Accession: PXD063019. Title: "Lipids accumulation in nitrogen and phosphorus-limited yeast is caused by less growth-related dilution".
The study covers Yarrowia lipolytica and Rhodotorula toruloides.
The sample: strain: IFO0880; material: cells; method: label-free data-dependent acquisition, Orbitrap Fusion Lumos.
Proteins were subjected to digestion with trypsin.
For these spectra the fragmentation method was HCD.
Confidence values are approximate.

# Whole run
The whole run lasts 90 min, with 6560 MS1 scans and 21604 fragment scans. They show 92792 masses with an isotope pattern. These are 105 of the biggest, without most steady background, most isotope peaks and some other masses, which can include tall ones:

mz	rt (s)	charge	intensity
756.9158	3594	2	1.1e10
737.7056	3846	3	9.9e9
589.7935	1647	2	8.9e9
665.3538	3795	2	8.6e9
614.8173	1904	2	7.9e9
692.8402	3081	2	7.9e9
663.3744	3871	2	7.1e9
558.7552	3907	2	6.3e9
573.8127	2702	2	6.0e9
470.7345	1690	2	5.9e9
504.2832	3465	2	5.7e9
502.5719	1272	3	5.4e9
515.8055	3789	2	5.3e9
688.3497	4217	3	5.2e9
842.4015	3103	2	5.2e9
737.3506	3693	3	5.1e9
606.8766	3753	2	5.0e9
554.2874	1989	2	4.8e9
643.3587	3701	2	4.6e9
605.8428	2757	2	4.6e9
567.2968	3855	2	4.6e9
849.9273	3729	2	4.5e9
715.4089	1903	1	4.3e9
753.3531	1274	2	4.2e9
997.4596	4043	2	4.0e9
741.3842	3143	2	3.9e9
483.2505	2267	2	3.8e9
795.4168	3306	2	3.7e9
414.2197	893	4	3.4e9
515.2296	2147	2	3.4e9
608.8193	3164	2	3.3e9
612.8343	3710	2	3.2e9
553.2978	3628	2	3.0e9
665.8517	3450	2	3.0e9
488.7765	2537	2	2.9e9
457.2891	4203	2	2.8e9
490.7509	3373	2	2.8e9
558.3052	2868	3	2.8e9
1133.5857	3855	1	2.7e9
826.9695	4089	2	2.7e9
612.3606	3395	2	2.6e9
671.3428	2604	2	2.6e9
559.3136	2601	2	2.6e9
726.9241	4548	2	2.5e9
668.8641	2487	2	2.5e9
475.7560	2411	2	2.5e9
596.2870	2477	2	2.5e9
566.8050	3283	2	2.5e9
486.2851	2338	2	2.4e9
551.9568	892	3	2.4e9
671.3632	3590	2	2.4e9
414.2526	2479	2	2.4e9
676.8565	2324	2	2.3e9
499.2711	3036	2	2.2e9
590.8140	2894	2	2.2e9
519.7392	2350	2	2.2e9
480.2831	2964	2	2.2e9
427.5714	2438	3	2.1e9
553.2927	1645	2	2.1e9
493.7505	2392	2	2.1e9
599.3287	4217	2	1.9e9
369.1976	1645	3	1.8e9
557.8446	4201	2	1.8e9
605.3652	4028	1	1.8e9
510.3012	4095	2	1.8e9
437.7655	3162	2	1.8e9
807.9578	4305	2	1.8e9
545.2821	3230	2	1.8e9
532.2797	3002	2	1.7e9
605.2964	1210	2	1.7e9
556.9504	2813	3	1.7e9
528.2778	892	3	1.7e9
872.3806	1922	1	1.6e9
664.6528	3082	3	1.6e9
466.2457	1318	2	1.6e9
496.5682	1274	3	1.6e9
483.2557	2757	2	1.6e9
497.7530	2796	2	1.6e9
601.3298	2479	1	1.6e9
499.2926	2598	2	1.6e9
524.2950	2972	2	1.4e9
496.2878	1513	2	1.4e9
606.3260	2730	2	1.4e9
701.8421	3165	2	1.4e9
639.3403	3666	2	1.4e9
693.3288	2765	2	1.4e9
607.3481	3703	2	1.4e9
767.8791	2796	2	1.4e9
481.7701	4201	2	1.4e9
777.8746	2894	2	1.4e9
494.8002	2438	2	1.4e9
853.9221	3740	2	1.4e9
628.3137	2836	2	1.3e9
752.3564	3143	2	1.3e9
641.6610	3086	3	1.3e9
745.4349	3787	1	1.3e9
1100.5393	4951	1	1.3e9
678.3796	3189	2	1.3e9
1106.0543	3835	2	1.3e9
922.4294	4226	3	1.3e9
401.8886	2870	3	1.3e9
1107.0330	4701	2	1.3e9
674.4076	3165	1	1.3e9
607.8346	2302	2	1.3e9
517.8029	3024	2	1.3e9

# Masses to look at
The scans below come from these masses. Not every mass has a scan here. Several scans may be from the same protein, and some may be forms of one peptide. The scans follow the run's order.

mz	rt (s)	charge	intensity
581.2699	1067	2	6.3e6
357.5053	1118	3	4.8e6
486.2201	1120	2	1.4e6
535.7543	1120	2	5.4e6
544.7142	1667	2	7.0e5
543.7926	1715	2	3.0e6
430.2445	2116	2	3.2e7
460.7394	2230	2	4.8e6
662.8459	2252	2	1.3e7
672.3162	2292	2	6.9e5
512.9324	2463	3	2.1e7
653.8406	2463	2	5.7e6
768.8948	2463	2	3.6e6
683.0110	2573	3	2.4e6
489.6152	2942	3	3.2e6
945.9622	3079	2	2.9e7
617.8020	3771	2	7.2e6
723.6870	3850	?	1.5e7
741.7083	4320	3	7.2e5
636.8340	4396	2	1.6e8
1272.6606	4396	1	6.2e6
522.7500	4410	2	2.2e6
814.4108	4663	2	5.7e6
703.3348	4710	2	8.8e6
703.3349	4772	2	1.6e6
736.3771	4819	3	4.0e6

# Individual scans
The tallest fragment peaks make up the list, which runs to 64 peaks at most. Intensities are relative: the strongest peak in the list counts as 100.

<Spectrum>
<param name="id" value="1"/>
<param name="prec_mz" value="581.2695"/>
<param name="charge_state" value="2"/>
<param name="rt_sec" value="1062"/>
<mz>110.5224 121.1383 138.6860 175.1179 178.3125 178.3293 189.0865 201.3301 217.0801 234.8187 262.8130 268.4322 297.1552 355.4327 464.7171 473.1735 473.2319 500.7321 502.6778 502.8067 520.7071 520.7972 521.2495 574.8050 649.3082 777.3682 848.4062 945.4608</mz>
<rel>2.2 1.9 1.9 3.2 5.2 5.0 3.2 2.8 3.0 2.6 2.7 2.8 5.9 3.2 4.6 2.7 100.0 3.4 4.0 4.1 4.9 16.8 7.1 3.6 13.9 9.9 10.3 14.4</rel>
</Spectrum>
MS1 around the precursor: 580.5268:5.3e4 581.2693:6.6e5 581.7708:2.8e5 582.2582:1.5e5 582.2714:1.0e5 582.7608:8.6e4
Call: TDPAQQSAMGR
Estimated confidence: near certain
Other contenders: none
Protein: BY PROTMAP: gi|472583760|gb|EMS21384.1| G2/M transition checkpoint protein Sum2 [Rhodosporidium toruloides NP11] gi|647402178|emb|CDR48458.1| RHTO0S18e00496g1_1 [Rhodosporidium toruloides] (FGENESH: predicted gene_4.111, A0A0K3C9P0)
Peak assignments:
y1 175.1179
a2 189.0865
b2 217.0801
PAQ internal 297.1552
y9-17(2+) 464.7171
y9(2+) 473.2319
y5 521.2495
y6 649.3082
y7 777.3682
y8 848.4062
y9 945.4608

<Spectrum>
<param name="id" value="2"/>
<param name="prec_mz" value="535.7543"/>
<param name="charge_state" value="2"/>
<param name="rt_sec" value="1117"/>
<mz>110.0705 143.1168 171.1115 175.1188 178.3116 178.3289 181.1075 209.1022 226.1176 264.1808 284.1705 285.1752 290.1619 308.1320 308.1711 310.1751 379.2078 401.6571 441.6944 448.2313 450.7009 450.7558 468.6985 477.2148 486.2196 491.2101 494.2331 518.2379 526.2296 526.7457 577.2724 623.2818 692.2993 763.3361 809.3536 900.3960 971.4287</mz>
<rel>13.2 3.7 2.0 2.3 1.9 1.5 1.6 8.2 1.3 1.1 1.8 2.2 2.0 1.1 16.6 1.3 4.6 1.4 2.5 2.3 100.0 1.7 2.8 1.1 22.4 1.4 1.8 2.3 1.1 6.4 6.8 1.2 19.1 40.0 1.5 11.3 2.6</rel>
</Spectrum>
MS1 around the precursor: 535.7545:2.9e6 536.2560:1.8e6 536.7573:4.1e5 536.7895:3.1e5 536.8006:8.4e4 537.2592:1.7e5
Call: VAHADEWSR
Estimated confidence: near certain
Other contenders: none
Protein: RHTO0S04e03158g1_1 (RHTO0S_04e03158g, A0A061AV22)
Peak assignments:
immonium H 110.0705
a2 143.1168
b2 171.1115
y1 175.1188
AH-28 internal 181.1075
AH internal 209.1022
b3-18 290.1619
b3 308.1711
b4 379.2078
y7-18(2+) 441.6944
y3 448.2313
y7(2+) 450.7009
y8-18(2+) 477.2148
y8(2+) 486.2196
b5 494.2331
p-18(2+) 526.7457
y4 577.2724
b6 623.2818
y5 692.2993
y6 763.3361
b7 809.3536
y7 900.3960
y8 971.4287

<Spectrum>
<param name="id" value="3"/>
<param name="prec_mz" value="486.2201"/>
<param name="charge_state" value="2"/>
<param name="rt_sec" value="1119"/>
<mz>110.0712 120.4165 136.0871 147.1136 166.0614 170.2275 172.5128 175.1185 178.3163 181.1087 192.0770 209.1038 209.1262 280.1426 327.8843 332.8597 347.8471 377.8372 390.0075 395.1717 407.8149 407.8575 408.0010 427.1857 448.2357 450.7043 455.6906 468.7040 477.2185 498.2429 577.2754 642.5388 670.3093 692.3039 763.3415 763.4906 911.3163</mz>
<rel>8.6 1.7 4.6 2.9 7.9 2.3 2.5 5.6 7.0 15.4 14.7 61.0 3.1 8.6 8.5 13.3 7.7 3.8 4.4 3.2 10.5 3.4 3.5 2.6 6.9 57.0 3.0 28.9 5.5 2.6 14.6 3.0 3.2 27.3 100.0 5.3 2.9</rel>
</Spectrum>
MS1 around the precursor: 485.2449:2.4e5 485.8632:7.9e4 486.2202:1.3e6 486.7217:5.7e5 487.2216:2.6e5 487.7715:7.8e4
Relative to scan 2, the neutral mass is about 99.07 Da lighter. The two peak together, so the shorter may have broken off the longer in the ion source. Recurring here: scan 2's y1, y3, y4, y5, y6 and y7(2+). Shifted by that mass: that scan's b3 to 209.1038 (b2 here), b4 to 280.1426 (b3 here), b5 to 395.1717 (b4 here).
Call: AHADEWSR
Estimated confidence: near certain
Other contenders: none
Protein: RHTO0S04e03158g1_1 (RHTO0S_04e03158g, A0A061AV22)
Peak assignments:
immonium H 110.0712
y1 175.1185
a2 181.1087
b2 209.1038
b3 280.1426
b4 395.1717
y3 448.2357
y7(2+) 450.7043
p-18(2+) 477.2185
y4 577.2754
y5 692.3039
y6 763.3415

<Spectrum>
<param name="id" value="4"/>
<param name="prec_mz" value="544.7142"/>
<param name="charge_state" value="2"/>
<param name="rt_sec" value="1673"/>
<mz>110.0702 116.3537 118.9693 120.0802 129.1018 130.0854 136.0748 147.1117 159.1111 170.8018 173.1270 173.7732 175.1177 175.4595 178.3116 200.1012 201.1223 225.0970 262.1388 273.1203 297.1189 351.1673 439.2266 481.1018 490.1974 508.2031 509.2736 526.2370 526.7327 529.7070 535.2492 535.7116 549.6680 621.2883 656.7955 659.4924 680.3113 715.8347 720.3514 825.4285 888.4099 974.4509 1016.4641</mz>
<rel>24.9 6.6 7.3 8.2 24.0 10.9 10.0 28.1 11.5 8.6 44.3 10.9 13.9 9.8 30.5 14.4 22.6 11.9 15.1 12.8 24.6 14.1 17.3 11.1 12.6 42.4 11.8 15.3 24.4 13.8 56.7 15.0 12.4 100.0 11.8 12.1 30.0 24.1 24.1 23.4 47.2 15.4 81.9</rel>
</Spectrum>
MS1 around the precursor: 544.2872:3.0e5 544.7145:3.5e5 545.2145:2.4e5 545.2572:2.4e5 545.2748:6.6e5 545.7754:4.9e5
Call: not identified

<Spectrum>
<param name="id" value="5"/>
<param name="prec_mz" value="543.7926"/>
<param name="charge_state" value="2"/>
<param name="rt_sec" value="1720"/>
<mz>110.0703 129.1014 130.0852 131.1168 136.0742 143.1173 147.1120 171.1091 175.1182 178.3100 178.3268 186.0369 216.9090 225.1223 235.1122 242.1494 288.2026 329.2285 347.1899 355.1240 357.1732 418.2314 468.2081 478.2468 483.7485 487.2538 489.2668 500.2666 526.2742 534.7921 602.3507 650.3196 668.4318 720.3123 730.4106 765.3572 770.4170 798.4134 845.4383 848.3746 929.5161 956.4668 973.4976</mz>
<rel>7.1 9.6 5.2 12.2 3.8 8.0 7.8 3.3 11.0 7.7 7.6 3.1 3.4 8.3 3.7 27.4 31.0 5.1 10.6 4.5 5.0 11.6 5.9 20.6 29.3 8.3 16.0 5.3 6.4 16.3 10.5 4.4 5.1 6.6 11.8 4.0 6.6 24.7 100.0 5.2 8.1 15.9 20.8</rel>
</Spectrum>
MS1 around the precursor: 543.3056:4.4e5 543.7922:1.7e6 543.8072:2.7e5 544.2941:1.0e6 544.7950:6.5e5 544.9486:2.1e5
Call: IQDEEALLR
Estimated confidence: likely
Other contenders: none
Protein: Proteophosphoglycan ppg4 (FGENESH: predicted gene_10.250, A0A0K3CLG5), if the peptide is right
Peak assignments:
y1 175.1182
b2-17 225.1223
b2 242.1494
y2 288.2026
b3 357.1732
b4-18 468.2081
y8-18(2+) 478.2468
y8(2+) 487.2538
p-18(2+) 534.7921
y6 730.4106
y7 845.4383
y8-17 956.4668
y8 973.4976

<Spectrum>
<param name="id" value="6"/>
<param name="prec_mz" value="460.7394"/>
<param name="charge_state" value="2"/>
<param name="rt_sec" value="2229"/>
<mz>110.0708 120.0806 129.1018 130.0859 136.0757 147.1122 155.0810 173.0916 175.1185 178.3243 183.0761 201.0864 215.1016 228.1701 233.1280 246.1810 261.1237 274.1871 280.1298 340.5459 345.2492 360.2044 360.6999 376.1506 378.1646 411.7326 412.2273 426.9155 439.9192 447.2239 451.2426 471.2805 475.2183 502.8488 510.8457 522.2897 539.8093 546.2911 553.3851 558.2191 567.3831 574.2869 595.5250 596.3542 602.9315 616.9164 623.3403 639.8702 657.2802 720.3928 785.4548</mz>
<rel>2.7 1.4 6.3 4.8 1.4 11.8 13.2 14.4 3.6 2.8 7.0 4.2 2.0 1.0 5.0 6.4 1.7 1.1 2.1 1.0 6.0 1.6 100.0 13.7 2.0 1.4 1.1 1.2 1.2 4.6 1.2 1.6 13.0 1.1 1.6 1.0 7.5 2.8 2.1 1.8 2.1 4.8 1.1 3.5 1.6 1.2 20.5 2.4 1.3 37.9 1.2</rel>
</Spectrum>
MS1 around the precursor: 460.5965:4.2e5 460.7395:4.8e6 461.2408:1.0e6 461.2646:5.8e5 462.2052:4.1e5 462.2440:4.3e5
Call: EAPYDVVK
Estimated confidence: very likely
Other contenders: none
Protein: RHTO0S04e03158g1_1 (RHTO0S_04e03158g, A0A061AV22)
Peak assignments:
y1-18 129.1018
y1-17 130.0859
immonium Y 136.0757
y1 147.1122
a2 173.0916
b2-18 183.0761
b2 201.0864
DV internal 215.1016
y2-18 228.1701
PY-28 internal 233.1280
y2 246.1810
PY internal 261.1237
b3-18 280.1298
y3 345.2492
y6(2+) 360.6999
PYD internal 376.1506
YDV internal 378.1646
PYDV internal 475.2183
b5-18 558.2191
PYDVV internal 574.2869
y5 623.3403
y6 720.3928

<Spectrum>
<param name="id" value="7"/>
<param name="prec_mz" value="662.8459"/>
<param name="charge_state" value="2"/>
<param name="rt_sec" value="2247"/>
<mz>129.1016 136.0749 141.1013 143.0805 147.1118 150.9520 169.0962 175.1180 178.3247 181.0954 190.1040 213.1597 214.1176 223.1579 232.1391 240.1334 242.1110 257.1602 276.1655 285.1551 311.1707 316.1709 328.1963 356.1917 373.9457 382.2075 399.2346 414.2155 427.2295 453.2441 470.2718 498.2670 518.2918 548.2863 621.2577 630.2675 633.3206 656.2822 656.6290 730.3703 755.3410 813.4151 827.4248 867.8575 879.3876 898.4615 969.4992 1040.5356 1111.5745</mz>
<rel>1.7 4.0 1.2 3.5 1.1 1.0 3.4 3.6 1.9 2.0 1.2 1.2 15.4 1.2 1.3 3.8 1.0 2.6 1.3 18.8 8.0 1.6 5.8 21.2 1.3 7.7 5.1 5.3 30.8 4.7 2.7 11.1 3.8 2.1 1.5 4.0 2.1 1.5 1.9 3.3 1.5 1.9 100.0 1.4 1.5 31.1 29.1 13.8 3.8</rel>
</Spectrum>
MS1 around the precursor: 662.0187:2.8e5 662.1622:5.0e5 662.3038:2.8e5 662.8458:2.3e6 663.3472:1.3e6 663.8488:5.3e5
Call: AAAAAAAPPDLETR
Estimated confidence: near certain
Other contenders: none
Protein: PIN domain-like protein (AAT19DRAFT_11868, A0A2S9ZVR1)
Peak assignments:
AP-28 internal 141.1013
b2 143.0805
AP internal 169.0962
y1 175.1180
b3 214.1176
AAP internal 240.1334
a4 257.1602
y2 276.1655
b4 285.1551
AAAP internal 311.1707
a5 328.1963
b5 356.1917
a6 399.2346
y7(2+) 414.2155
b6 427.2295
a7 470.2718
b7 498.2670
y4 518.2918
y5 633.3206
y6 730.3703
y7 827.4248
y8 898.4615
y9 969.4992
y10 1040.5356
y11 1111.5745

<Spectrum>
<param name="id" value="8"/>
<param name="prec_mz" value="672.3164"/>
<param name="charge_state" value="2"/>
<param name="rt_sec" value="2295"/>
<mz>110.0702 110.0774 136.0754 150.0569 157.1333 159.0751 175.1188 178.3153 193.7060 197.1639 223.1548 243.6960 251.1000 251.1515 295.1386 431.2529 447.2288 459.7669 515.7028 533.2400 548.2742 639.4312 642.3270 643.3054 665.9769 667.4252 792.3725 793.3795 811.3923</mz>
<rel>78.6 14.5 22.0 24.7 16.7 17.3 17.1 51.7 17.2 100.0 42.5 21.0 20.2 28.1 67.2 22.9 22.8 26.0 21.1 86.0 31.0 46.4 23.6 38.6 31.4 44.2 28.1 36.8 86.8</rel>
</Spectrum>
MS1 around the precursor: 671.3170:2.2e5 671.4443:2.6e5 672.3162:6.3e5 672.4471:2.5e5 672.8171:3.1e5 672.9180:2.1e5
Call: unidentified

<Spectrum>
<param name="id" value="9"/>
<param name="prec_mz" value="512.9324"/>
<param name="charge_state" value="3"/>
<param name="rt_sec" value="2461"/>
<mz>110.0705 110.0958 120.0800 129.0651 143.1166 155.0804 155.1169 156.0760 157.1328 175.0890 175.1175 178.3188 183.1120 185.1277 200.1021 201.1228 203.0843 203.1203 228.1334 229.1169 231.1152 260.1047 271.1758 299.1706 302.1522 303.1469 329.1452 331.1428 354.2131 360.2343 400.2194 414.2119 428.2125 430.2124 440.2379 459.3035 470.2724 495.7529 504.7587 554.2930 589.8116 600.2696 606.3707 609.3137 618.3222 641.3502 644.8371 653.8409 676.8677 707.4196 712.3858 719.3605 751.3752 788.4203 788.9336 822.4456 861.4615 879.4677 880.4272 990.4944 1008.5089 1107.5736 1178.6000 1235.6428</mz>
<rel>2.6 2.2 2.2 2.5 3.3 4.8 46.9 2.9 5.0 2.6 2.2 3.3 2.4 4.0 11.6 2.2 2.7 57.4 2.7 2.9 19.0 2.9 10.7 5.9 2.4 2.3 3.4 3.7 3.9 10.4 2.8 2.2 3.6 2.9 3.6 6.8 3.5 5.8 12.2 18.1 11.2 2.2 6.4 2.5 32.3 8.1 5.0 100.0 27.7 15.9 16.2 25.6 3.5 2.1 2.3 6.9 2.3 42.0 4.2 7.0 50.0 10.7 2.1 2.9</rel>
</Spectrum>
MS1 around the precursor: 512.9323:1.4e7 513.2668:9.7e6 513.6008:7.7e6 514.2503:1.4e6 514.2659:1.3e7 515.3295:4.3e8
Call: VMAGAVEGDTFVGRK
Estimated confidence: near certain
Other contenders: none
Protein: BY PROTMAP: gi|472587163|gb|EMS24662.1| actin ii (Centractin-like protein) [Rhodosporidium toruloides NP11] gi|647394650|emb|CDR35883.1| RHTO0S01e09340g1_1 [Rhodosporidium toruloides] (FGENESH: predicted gene_2.468, A0A0K3C984)
Peak assignments:
immonium F 120.0800
AG internal 129.0651
MA-28 internal 175.0890
AGA internal 200.1021
VE-28 internal 201.1228
MA internal 203.0843
a2 203.1203
GAV internal 228.1334
VE internal 229.1169
b2 231.1152
MAG internal 260.1047
AGAV internal 299.1706
b3 302.1522
MAGA internal 331.1428
y6(2+) 354.2131
y3 360.2343
b5 430.2124
y8(2+) 440.2379
y4 459.3035
y9-18(2+) 495.7529
y9(2+) 504.7587
y10(2+) 554.2930
y11(2+) 589.8116
y5 606.3707
y12-18(2+) 609.3137
y12(2+) 618.3222
y13-18(2+) 644.8371
y13(2+) 653.8409
y6 707.4196
y14(2+) 719.3605
y7 822.4456
y8-18 861.4615
y8 879.4677
y9-18 990.4944
y9 1008.5089
y10 1107.5736
y12 1235.6428

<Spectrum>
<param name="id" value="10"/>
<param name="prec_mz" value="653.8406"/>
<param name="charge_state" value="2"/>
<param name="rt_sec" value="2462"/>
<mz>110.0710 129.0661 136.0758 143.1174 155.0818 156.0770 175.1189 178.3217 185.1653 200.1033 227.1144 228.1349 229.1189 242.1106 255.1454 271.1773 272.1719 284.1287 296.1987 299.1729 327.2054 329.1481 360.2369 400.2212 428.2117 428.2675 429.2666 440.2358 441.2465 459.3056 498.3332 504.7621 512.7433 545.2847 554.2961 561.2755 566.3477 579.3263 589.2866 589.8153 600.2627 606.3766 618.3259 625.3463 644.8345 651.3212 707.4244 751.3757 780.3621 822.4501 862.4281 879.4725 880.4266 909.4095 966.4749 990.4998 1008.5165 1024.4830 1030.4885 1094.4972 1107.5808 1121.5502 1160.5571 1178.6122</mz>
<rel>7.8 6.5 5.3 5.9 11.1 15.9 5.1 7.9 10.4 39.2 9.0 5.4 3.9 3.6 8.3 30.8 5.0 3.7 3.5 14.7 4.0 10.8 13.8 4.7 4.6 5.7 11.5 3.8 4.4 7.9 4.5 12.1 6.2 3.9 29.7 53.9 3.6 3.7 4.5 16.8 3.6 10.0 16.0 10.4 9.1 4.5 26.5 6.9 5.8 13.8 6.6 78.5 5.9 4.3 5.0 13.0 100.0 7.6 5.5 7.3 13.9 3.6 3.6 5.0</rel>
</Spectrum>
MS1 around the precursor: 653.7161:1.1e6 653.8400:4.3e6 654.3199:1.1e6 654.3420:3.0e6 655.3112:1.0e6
Compared with scan 9, this peptide measures about 230.11 Da lighter. The two peak together, so the shorter may have broken off the longer in the ion source. Recurring here: that scan's y8, y8(2+), y9, y9(2+), y10, y10(2+), y11(2+) and y12(2+). Shifted by that mass: scan 9's b5 to 200.1033 (b3 here).
Call: AGAVEGDTFVGRK
Estimated confidence: near certain
Other contenders: none
Protein: BY PROTMAP: gi|472587163|gb|EMS24662.1| actin ii (Centractin-like protein) [Rhodosporidium toruloides NP11] gi|647394650|emb|CDR35883.1| RHTO0S01e09340g1_1 [Rhodosporidium toruloides] (FGENESH: predicted gene_2.468, A0A0K3C984)
Peak assignments:
b2 129.0661
b3 200.1033
GAV internal 228.1349
VE internal 229.1189
a4 271.1773
b4 299.1729
y3 360.2369
a5 400.2212
b5 428.2117
y8(2+) 440.2358
y4 459.3056
y9(2+) 504.7621
y10-18(2+) 545.2847
y10(2+) 554.2961
y11(2+) 589.8153
b7 600.2627
y5 606.3766
y12(2+) 618.3259
p-18(2+) 644.8345
y6 707.4244
y7 822.4501
y8 879.4725
y9-18 990.4998
y9 1008.5165
y10 1107.5808
y11 1178.6122

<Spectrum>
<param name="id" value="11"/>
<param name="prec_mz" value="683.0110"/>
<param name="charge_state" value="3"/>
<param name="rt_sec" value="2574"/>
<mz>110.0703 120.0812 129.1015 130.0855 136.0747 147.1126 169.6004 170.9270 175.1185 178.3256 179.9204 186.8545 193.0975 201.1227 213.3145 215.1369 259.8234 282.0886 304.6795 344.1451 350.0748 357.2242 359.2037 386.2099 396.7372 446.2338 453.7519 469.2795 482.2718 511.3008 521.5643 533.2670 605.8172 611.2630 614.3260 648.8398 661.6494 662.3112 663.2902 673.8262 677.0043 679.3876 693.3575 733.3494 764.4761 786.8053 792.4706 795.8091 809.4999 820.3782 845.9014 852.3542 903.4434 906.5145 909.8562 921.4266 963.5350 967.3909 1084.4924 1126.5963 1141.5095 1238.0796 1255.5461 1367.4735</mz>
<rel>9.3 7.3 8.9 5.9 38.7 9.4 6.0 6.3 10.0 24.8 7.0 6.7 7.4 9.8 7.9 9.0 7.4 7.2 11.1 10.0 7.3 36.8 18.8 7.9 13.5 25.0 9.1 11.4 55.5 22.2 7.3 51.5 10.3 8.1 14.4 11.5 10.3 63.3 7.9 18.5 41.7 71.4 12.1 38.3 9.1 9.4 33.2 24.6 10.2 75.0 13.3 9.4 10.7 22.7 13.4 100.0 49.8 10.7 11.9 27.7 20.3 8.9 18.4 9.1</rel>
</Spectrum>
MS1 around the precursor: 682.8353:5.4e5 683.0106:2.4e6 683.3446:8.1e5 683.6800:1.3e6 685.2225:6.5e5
Call: RSLPGPALNGYTSAESSPSR
Estimated confidence: near certain
Other contenders: none
Protein: R3H-associated N-terminal domain-containing protein (FGENESH: predicted gene_11.3, A0A0K3CR13)
Peak assignments:
immonium Y 136.0747
y1 175.1185
SL internal 201.1227
b6(2+) 304.6795
b3 357.2242
y3 359.2037
b8(2+) 396.7372
y4 446.2338
b10(2+) 482.2718
b5 511.3008
y5 533.2670
b12-17(2+) 605.8172
b12(2+) 614.3260
b13-18(2+) 648.8398
y6 662.3112
p-18(3+) 677.0043
b7 679.3876
b14(2+) 693.3575
y7 733.3494
a8 764.4761
b8 792.4706
y8 820.3782
y17(2+) 845.9014
b9 906.5145
y9 921.4266
b10 963.5350
y10 1084.4924
b11 1126.5963
y11 1141.5095
y12 1255.5461

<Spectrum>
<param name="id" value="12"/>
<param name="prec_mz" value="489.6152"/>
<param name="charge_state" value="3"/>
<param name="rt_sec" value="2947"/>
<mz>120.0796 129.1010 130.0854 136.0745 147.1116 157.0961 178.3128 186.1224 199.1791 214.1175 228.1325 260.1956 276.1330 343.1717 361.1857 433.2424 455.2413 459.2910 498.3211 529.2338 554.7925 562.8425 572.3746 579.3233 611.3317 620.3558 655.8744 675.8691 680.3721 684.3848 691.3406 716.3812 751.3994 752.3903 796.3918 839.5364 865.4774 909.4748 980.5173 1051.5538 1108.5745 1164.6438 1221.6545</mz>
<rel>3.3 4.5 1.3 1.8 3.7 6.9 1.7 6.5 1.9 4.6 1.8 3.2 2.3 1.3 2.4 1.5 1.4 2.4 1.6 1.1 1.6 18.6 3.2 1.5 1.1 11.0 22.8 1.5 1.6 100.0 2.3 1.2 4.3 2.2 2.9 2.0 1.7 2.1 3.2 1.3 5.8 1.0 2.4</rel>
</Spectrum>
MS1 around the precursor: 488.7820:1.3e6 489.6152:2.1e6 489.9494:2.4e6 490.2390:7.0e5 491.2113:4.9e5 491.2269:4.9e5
Call: VGADERPAVLAQLK
Estimated confidence: near certain
Other contenders: none
Protein: PIN domain-like protein (AAT19DRAFT_11868, A0A2S9ZVR1)
Peak assignments:
a2 129.1010
y1-17 130.0854
y1 147.1116
b2 157.0961
b3 228.1325
y2 260.1956
y4 459.2910
y9(2+) 498.3211
y10(2+) 562.8425
y5 572.3746
y11(2+) 620.3558
y12(2+) 655.8744
y13-17(2+) 675.8691
y13(2+) 684.3848
b8 796.3918
y8 839.5364

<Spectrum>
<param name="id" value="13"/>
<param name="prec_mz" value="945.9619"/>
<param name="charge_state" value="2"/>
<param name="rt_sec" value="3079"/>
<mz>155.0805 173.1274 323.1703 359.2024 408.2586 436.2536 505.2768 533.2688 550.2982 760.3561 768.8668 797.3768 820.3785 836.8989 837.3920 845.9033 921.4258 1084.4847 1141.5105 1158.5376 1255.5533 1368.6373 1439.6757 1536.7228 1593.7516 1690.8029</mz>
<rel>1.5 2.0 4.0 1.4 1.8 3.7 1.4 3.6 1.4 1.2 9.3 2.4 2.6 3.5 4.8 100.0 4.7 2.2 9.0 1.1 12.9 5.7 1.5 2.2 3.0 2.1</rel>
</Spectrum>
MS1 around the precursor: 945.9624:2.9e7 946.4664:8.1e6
Compared with scan 11, this peptide measures about 156.10 Da lighter. The peaks in common include scan 11's y3, y5, y8, y9, y10, y11, y12 and y17(2+).
Call: SLPGPALNGYTSAESSPSR
Estimated confidence: near certain
Other contenders: none
Protein: R3H-associated N-terminal domain-containing protein (FGENESH: predicted gene_11.3, A0A0K3CR13)
Peak assignments:
PG internal 155.0805
a2 173.1274
PGPA internal 323.1703
y3 359.2024
PGPAL internal 436.2536
b6-18 505.2768
y5 533.2688
PGPALN internal 550.2982
y15-17(2+) 760.3561
y15(2+) 768.8668
y16(2+) 797.3768
y8 820.3785
y17-18(2+) 836.8989
y17-17(2+) 837.3920
y17(2+) 845.9033
y9 921.4258
y10 1084.4847
y11 1141.5105
y12 1255.5533
y13 1368.6373
y14 1439.6757
y15 1536.7228
y16 1593.7516
y17 1690.8029

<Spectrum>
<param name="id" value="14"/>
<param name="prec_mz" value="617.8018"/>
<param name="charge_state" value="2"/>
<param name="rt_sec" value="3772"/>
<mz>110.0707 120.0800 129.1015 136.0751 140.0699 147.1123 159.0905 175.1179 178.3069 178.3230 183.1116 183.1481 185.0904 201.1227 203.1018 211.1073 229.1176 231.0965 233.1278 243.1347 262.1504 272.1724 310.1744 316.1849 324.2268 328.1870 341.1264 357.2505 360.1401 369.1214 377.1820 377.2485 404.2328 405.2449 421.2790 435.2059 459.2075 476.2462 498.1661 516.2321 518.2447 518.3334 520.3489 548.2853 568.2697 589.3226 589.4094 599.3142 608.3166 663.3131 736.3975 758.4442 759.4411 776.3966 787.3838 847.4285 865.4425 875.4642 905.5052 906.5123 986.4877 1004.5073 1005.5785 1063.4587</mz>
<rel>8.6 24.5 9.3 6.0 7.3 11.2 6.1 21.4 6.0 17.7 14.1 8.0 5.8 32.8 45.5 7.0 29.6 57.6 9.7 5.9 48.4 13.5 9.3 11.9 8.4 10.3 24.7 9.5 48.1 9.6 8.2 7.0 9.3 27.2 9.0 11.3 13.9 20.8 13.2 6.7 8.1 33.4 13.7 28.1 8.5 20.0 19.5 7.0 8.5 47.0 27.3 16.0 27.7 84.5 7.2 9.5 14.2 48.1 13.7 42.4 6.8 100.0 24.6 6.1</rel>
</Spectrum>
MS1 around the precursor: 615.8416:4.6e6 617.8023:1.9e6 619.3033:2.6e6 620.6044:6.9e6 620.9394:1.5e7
Call: TEEVLDIMER
Estimated confidence: near certain
Other contenders: none
Protein: R3H-associated N-terminal domain-containing protein (FGENESH: predicted gene_11.3, A0A0K3CR13)
Peak assignments:
y1 175.1179
EV-28 internal 201.1227
a2 203.1018
EV-18 internal 211.1073
EV internal 229.1176
b2 231.0965
VLD internal 328.1870
b3 360.1401
y3 435.2059
b4 459.2075
y4 548.2853
y5 663.3131
y6 776.3966
y7 875.4642
y8-18 986.4877
y8 1004.5073

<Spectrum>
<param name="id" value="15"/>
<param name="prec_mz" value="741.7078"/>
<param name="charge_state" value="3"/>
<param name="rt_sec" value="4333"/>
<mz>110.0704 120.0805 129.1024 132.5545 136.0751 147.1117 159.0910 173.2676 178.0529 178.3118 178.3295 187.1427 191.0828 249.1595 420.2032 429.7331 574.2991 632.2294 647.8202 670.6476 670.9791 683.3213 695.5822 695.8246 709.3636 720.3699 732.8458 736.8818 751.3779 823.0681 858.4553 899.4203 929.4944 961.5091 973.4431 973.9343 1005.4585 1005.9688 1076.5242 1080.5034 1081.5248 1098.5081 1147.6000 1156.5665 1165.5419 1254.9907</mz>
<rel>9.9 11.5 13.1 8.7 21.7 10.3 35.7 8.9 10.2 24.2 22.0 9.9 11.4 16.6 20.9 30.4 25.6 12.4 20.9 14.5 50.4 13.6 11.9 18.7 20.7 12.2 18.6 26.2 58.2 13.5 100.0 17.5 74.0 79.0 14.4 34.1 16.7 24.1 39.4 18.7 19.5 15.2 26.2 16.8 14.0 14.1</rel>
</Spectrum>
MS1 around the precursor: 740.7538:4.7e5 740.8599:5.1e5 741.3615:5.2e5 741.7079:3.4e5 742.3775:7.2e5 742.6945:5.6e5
Call: RSTFTGTPLWM[Oxidation]APEVITDGK
Estimated confidence: very likely
Other contenders: none
Protein: non-specific serine/threonine protein kinase (AAT19DRAFT_11164, A0A2S9ZXD3)
Peak assignments:
immonium F 120.0805
y1-18 129.1024
y1 147.1117
immonium W 159.0910
y4 420.2032
y8(2+) 429.7331
b10(2+) 574.2991
b11(2+) 647.8202
b12(2+) 683.3213
y13(2+) 736.8818
b7 751.3779
y8 858.4553
y9 929.4944
b9 961.5091
y10 1076.5242
b10 1147.6000

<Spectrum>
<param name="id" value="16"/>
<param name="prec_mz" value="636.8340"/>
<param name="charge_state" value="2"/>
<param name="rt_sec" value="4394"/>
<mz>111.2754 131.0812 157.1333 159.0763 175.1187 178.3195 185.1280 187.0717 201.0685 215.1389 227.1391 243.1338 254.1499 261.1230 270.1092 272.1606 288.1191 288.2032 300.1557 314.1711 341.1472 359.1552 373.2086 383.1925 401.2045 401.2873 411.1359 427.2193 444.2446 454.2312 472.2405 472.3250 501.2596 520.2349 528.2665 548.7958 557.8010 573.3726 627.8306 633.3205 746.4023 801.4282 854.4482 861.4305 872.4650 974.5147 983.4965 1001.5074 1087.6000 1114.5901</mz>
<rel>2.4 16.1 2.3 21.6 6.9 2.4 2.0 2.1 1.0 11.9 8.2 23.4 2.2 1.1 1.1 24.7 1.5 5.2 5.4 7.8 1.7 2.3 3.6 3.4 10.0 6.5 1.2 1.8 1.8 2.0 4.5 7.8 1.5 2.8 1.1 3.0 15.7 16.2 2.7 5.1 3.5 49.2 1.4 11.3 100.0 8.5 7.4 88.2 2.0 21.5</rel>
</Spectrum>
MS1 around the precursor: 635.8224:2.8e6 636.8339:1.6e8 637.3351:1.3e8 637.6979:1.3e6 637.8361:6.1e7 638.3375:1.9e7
Call: SALEAC[Nethylmaleimide]TALLR
Estimated confidence: near certain
Other contenders: none
Protein: T-complex protein 1 subunit alpha (FGENESH: predicted gene_7.140, A0A0K3CDU1)
Peak assignments:
a2 131.0812
AL-28 internal 157.1333
b2 159.0763
y1 175.1187
AL internal 185.1280
LE-28 internal 215.1389
LE internal 243.1338
b3-18 254.1499
b3 272.1606
y2 288.2032
ALE internal 314.1711
a4 373.2086
b4-18 383.1925
b4 401.2045
y3 401.2873
a5 444.2446
b5-18 454.2312
b5 472.2405
y4 472.3250
y8(2+) 501.2596
y9-18(2+) 548.7958
y9(2+) 557.8010
y5 573.3726
p-18(2+) 627.8306
y6 801.4282
y7-18 854.4482
y7 872.4650
y8-18 983.4965
y8 1001.5074
y9 1114.5901
Probable co-eluting peptide: GEILDILDNSGK (2+, m/z 637.33): b2 187.0717, b3 300.1557, y5 520.2349, b5 528.2665, y6 633.3205, y7 746.4023, y8 861.4305, y9 974.5147, y10 1087.6000

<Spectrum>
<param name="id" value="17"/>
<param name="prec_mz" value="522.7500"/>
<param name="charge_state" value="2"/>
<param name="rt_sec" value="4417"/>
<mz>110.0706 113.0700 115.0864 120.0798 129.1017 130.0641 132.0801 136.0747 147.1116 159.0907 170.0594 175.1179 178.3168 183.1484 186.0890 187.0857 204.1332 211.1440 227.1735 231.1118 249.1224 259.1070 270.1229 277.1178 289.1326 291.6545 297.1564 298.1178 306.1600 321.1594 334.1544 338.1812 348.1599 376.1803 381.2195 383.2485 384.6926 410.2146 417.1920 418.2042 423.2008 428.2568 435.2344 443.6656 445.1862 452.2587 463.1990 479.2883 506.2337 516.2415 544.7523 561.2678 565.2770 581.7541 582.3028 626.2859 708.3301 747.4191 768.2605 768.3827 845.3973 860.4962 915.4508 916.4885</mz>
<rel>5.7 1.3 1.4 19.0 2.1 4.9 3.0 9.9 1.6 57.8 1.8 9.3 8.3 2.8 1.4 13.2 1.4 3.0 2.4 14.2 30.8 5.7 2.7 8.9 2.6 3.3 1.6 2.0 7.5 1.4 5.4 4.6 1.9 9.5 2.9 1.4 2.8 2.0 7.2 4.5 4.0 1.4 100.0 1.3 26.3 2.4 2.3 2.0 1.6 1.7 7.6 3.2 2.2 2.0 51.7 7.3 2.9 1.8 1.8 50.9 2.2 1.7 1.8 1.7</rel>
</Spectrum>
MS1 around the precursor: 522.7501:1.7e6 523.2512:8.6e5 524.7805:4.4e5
Call: EFWFPYR
Estimated confidence: near certain
Other contenders: none
Protein: BY PROTMAP: gi|342321004|gb|EGU12942.1| 2-dehydropantoate 2-reductase [Rhodotorula glutinis ATCC 204091] (FGENESH: predicted gene_5.466, A0A0K3CEW0)
Peak assignments:
immonium F 120.0798
immonium Y 136.0747
immonium W 159.0907
y1 175.1179
a2 249.1224
b2-18 259.1070
b2 277.1178
y4(2+) 291.6545
FW-28 internal 306.1600
y2-17 321.1594
FW internal 334.1544
y2 338.1812
y5-17(2+) 376.1803
y5(2+) 384.6926
y3-17 418.2042
y3 435.2344
b3-18 445.1862
b3 463.1990
y4-17 565.2770
y4 582.3028
y5 768.3827
y6 915.4508

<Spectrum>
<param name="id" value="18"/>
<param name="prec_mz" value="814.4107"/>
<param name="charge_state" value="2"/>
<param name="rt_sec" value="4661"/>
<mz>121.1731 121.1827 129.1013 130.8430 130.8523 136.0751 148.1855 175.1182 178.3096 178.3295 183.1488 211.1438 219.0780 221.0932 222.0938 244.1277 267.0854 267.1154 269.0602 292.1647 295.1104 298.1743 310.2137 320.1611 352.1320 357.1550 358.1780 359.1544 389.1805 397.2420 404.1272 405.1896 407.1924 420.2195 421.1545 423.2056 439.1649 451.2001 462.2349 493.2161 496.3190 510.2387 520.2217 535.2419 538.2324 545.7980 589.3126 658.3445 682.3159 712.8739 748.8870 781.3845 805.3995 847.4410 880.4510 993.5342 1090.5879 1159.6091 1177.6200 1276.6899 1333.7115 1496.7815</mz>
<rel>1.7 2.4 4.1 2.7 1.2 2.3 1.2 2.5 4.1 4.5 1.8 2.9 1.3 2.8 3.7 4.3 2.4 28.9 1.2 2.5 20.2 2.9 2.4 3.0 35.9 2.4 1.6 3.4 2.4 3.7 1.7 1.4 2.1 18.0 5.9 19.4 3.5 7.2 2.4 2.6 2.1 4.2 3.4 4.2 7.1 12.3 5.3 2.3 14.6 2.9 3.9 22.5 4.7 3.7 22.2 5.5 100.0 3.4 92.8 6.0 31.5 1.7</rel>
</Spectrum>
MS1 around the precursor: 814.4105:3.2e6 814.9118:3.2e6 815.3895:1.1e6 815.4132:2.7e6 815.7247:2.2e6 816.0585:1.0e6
Call: MYGVSPIVVFDGSTR
Estimated confidence: near certain
Other contenders: none
Protein: PIN domain-like protein (AAT19DRAFT_11868, A0A2S9ZVR1)
Peak assignments:
immonium Y 136.0751
y1 175.1182
PI-28 internal 183.1488
PI internal 211.1438
YG internal 221.0932
GVS internal 244.1277
a2 267.1154
b2 295.1104
SPI internal 298.1743
PIV internal 310.2137
YGV internal 320.1611
b3 352.1320
VSPI internal 397.2420
YGVS internal 407.1924
y4 420.2195
a4 423.2056
b4 451.2001
a5 510.2387
b5-18 520.2217
y5 535.2419
b5 538.2324
y10(2+) 545.7980
y11(2+) 589.3126
y6 682.3159
y14(2+) 748.8870
y7 781.3845
p-18(2+) 805.3995
b8 847.4410
y8 880.4510
y9 993.5342
y10 1090.5879
y11-18 1159.6091
y11 1177.6200
y12 1276.6899
y13 1333.7115
y14 1496.7815

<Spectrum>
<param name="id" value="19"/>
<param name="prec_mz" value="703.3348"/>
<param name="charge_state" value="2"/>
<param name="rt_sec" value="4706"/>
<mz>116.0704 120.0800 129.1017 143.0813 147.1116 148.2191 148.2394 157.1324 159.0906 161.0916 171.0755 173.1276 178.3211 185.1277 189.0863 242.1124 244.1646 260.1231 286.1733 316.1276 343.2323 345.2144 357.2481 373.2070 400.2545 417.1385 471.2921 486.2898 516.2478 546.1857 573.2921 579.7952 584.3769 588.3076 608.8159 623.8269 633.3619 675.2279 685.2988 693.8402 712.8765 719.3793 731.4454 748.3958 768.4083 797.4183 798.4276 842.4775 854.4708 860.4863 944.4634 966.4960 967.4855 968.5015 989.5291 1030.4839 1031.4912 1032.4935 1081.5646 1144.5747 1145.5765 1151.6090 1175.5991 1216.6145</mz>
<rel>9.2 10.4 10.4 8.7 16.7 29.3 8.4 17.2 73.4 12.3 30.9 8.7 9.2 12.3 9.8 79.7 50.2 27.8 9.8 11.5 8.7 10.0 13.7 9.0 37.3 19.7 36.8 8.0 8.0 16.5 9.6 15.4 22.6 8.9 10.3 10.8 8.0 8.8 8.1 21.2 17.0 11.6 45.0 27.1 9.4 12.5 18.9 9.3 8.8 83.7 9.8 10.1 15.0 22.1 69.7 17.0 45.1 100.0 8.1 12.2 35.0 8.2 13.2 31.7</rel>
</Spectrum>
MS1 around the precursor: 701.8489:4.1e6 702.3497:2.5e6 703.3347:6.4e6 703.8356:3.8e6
Call: DDWEEFIAGPVK
Estimated confidence: near certain
Other contenders: none
Protein: Origin recognition complex subunit 1 (FGENESH: predicted gene_7.104, A0A0K3CFZ7)
Peak assignments:
immonium F 120.0800
y1-18 129.1017
y1 147.1116
immonium W 159.0906
y3 343.2323
y4 400.2545
b3 417.1385
y5 471.2921
b4 546.1857
y10-17(2+) 579.7952
y6 584.3769
y10(2+) 588.3076
b5 675.2279
y7 731.4454
y8-18 842.4775
y8 860.4863
y9 989.5291
y10 1175.5991
Probable co-eluting peptide: STAISM[Oxidation]YFELPK (2+, m/z 701.85): b2 189.0863, y2 244.1646, b3 260.1231, y3 357.2481, b4 373.2070, y4 486.2898, y5 633.3619, y8 1030.4839

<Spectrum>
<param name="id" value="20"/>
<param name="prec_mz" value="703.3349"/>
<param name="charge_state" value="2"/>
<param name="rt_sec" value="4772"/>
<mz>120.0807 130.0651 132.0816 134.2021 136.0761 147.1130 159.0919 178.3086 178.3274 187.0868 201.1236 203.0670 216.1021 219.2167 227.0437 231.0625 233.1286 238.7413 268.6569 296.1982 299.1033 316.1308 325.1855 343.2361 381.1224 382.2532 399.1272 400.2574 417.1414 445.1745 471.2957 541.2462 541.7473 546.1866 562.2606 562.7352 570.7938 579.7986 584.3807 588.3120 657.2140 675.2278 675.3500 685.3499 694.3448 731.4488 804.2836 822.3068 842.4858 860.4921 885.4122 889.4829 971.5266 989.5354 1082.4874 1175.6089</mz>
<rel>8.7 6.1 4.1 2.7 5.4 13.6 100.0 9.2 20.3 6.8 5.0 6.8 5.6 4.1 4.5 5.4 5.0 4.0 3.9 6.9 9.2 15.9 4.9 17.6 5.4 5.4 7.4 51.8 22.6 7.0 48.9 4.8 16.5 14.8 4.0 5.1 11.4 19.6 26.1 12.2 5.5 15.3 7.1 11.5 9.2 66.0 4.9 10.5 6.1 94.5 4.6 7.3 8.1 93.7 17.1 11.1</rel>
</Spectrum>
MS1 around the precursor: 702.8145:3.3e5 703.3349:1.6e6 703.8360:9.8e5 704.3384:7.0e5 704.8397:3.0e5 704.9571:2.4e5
The same precursor as scan 19. Shared peaks include scan 19's y4, y5, y6, y7, y8, y9, y10 and y10(2+).
Call: DDWEEFIAGPVK
Estimated confidence: near certain
Other contenders: none
Protein: Origin recognition complex subunit 1 (FGENESH: predicted gene_7.104, A0A0K3CFZ7)
Peak assignments:
immonium F 120.0807
y1 147.1130
immonium W 159.0919
a2 203.0670
b2 231.0625
WE internal 316.1308
y3 343.2361
y4 400.2574
b3 417.1414
WEE internal 445.1745
y5 471.2957
b4 546.1866
y10-17(2+) 579.7986
y6 584.3807
y10(2+) 588.3120
b5-18 657.2140
b5 675.2278
y7 731.4488
b6-18 804.2836
y8-18 842.4858
y8 860.4921
y9-18 971.5266
y9 989.5354
y10 1175.6089

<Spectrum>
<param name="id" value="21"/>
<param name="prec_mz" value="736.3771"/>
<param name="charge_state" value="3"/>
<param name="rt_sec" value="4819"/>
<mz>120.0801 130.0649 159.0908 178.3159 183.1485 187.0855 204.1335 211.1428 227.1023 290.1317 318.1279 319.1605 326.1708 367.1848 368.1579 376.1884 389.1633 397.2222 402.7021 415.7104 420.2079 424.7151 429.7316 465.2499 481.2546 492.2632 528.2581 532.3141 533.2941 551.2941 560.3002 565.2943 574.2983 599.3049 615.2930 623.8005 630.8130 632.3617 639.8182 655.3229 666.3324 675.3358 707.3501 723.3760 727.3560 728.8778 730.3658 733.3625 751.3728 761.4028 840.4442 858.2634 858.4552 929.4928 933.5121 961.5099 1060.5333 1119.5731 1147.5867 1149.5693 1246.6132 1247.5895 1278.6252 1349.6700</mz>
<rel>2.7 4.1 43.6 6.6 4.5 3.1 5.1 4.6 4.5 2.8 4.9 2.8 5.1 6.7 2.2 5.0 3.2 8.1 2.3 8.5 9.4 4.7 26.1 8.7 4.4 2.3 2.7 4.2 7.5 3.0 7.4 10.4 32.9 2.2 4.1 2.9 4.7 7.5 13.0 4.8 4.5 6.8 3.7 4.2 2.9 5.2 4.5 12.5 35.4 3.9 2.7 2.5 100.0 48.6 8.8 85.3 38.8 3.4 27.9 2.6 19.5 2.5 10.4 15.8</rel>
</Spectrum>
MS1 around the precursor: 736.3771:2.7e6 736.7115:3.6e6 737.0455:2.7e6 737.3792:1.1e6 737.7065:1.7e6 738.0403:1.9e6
Relative to scan 15, the neutral mass is about 15.99 Da lighter. Shared peaks include that scan's b7, b9, b10, b10(2+), y4, y8, y8(2+) and y9. Moved by the same mass, divided by the ion's charge: that scan's b11(2+) to 639.8182, b12(2+) to 675.3358, y10 to 1060.5333, y13(2+) to 728.8778.
Call: RSTFTGTPLWMAPEVITDGK
Estimated confidence: near certain
Other contenders: none
Protein: non-specific serine/threonine protein kinase (AAT19DRAFT_11164, A0A2S9ZXD3)
Peak assignments:
immonium F 120.0801
immonium W 159.0908
PL-28 internal 183.1485
y2 204.1335
PL internal 211.1428
PE internal 227.1023
WM-28 internal 290.1317
WM internal 318.1279
y3 319.1605
PEV internal 326.1708
b7-18(2+) 367.1848
b7(2+) 376.1884
WMA internal 389.1633
PLW internal 397.2222
b8-18(2+) 415.7104
y4 420.2079
b8(2+) 424.7151
y8(2+) 429.7316
y9(2+) 465.2499
b9(2+) 481.2546
y5 533.2941
b10-18(2+) 565.2943
b10(2+) 574.2983
y11-17(2+) 615.2930
b11-18(2+) 630.8130
y6 632.3617
b11(2+) 639.8182
b12-18(2+) 666.3324
b12(2+) 675.3358
a7 723.3760
y13(2+) 728.8778
p-18(3+) 730.3658
b7-18 733.3625
b7 751.3728
y7 761.4028
y8-18 840.4442
y8 858.4552
y9 929.4928
a9 933.5121
b9 961.5099
y10 1060.5333
b10 1147.5867
y11 1246.6132
b11 1278.6252
b12 1349.6700

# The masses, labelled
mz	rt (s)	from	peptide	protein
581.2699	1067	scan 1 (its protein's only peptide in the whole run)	TDPAQQSAMGR	BY PROTMAP: gi|472583760|gb|EMS21384.1| G2/M transition checkpoint protein Sum2 [Rhodosporidium toruloides NP11] gi|647402178|emb|CDR48458.1| RHTO0S18e00496g1_1 [Rhodosporidium toruloides] (A0A0K3C9P0) (rests on one peptide)
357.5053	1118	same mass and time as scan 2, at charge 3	VAHADEWSR	RHTO0S04e03158g1_1 (A0A061AV22)
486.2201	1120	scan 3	AHADEWSR	RHTO0S04e03158g1_1 (A0A061AV22)
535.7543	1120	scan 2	VAHADEWSR	RHTO0S04e03158g1_1 (A0A061AV22)
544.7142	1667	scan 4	unknown	-
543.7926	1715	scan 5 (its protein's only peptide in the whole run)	IQDEEALLR (uncertain)	Proteophosphoglycan ppg4 (A0A0K3CLG5), if the peptide is right (rests on one peptide)
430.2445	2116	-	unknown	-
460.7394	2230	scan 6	EAPYDVVK	RHTO0S04e03158g1_1 (A0A061AV22)
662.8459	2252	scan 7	AAAAAAAPPDLETR	PIN domain-like protein (A0A2S9ZVR1)
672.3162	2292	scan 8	unknown	-
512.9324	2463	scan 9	VMAGAVEGDTFVGRK	BY PROTMAP: gi|472587163|gb|EMS24662.1| actin ii (Centractin-like protein) [Rhodosporidium toruloides NP11] gi|647394650|emb|CDR35883.1| RHTO0S01e09340g1_1 [Rhodosporidium toruloides] (A0A0K3C984)
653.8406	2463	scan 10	AGAVEGDTFVGRK	BY PROTMAP: gi|472587163|gb|EMS24662.1| actin ii (Centractin-like protein) [Rhodosporidium toruloides NP11] gi|647394650|emb|CDR35883.1| RHTO0S01e09340g1_1 [Rhodosporidium toruloides] (A0A0K3C984)
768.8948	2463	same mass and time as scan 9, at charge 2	VMAGAVEGDTFVGRK	BY PROTMAP: gi|472587163|gb|EMS24662.1| actin ii (Centractin-like protein) [Rhodosporidium toruloides NP11] gi|647394650|emb|CDR35883.1| RHTO0S01e09340g1_1 [Rhodosporidium toruloides] (A0A0K3C984)
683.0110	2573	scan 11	RSLPGPALNGYTSAESSPSR	R3H-associated N-terminal domain-containing protein (A0A0K3CR13)
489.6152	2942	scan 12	VGADERPAVLAQLK	PIN domain-like protein (A0A2S9ZVR1)
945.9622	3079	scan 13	SLPGPALNGYTSAESSPSR	R3H-associated N-terminal domain-containing protein (A0A0K3CR13)
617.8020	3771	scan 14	TEEVLDIMER	R3H-associated N-terminal domain-containing protein (A0A0K3CR13)
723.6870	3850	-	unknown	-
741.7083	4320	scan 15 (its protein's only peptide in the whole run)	RSTFTGTPLWM[Oxidation]APEVITDGK	non-specific serine/threonine protein kinase (A0A2S9ZXD3) (rests on one peptide)
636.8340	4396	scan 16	SALEAC[Nethylmaleimide]TALLR	T-complex protein 1 subunit alpha (A0A0K3CDU1)
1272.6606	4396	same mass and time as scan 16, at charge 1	SALEAC[Nethylmaleimide]TALLR	T-complex protein 1 subunit alpha (A0A0K3CDU1)
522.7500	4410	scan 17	EFWFPYR	BY PROTMAP: gi|342321004|gb|EGU12942.1| 2-dehydropantoate 2-reductase [Rhodotorula glutinis ATCC 204091] (A0A0K3CEW0)
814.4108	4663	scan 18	MYGVSPIVVFDGSTR	PIN domain-like protein (A0A2S9ZVR1)
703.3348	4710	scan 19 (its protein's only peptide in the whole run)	DDWEEFIAGPVK	Origin recognition complex subunit 1 (A0A0K3CFZ7) (rests on one peptide)
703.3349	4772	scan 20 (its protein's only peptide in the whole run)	DDWEEFIAGPVK	Origin recognition complex subunit 1 (A0A0K3CFZ7) (rests on one peptide)
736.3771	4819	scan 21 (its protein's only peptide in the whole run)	RSTFTGTPLWMAPEVITDGK	non-specific serine/threonine protein kinase (A0A2S9ZXD3) (rests on one peptide)

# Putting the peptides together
- Scans 2, 3 and 6: 3 peptides of RHTO0S04e03158g1_1 (RHTO0S_04e03158g, A0A061AV22). These scans cover residues 98-106 and 242-249 of its 376 residues.
- Scans 7, 12 and 18: 3 peptides of PIN domain-like protein (AAT19DRAFT_11868, A0A2S9ZVR1). These scans cover residues 76-90, 132-145 and 165-178 of its 751 residues.
- Scans 9 and 10: 2 peptides of BY PROTMAP: gi|472587163|gb|EMS24662.1| actin ii (Centractin-like protein) [Rhodosporidium toruloides NP11] gi|647394650|emb|CDR35883.1| RHTO0S01e09340g1_1 [Rhodosporidium toruloides] (FGENESH: predicted gene_2.468, A0A0K3C984). These scans cover residues 43-57 of its 376 residues.
- Scans 11, 13 and 14: 3 peptides of R3H-associated N-terminal domain-containing protein (FGENESH: predicted gene_11.3, A0A0K3CR13). These scans cover residues 199-208 and 532-551 of its 591 residues.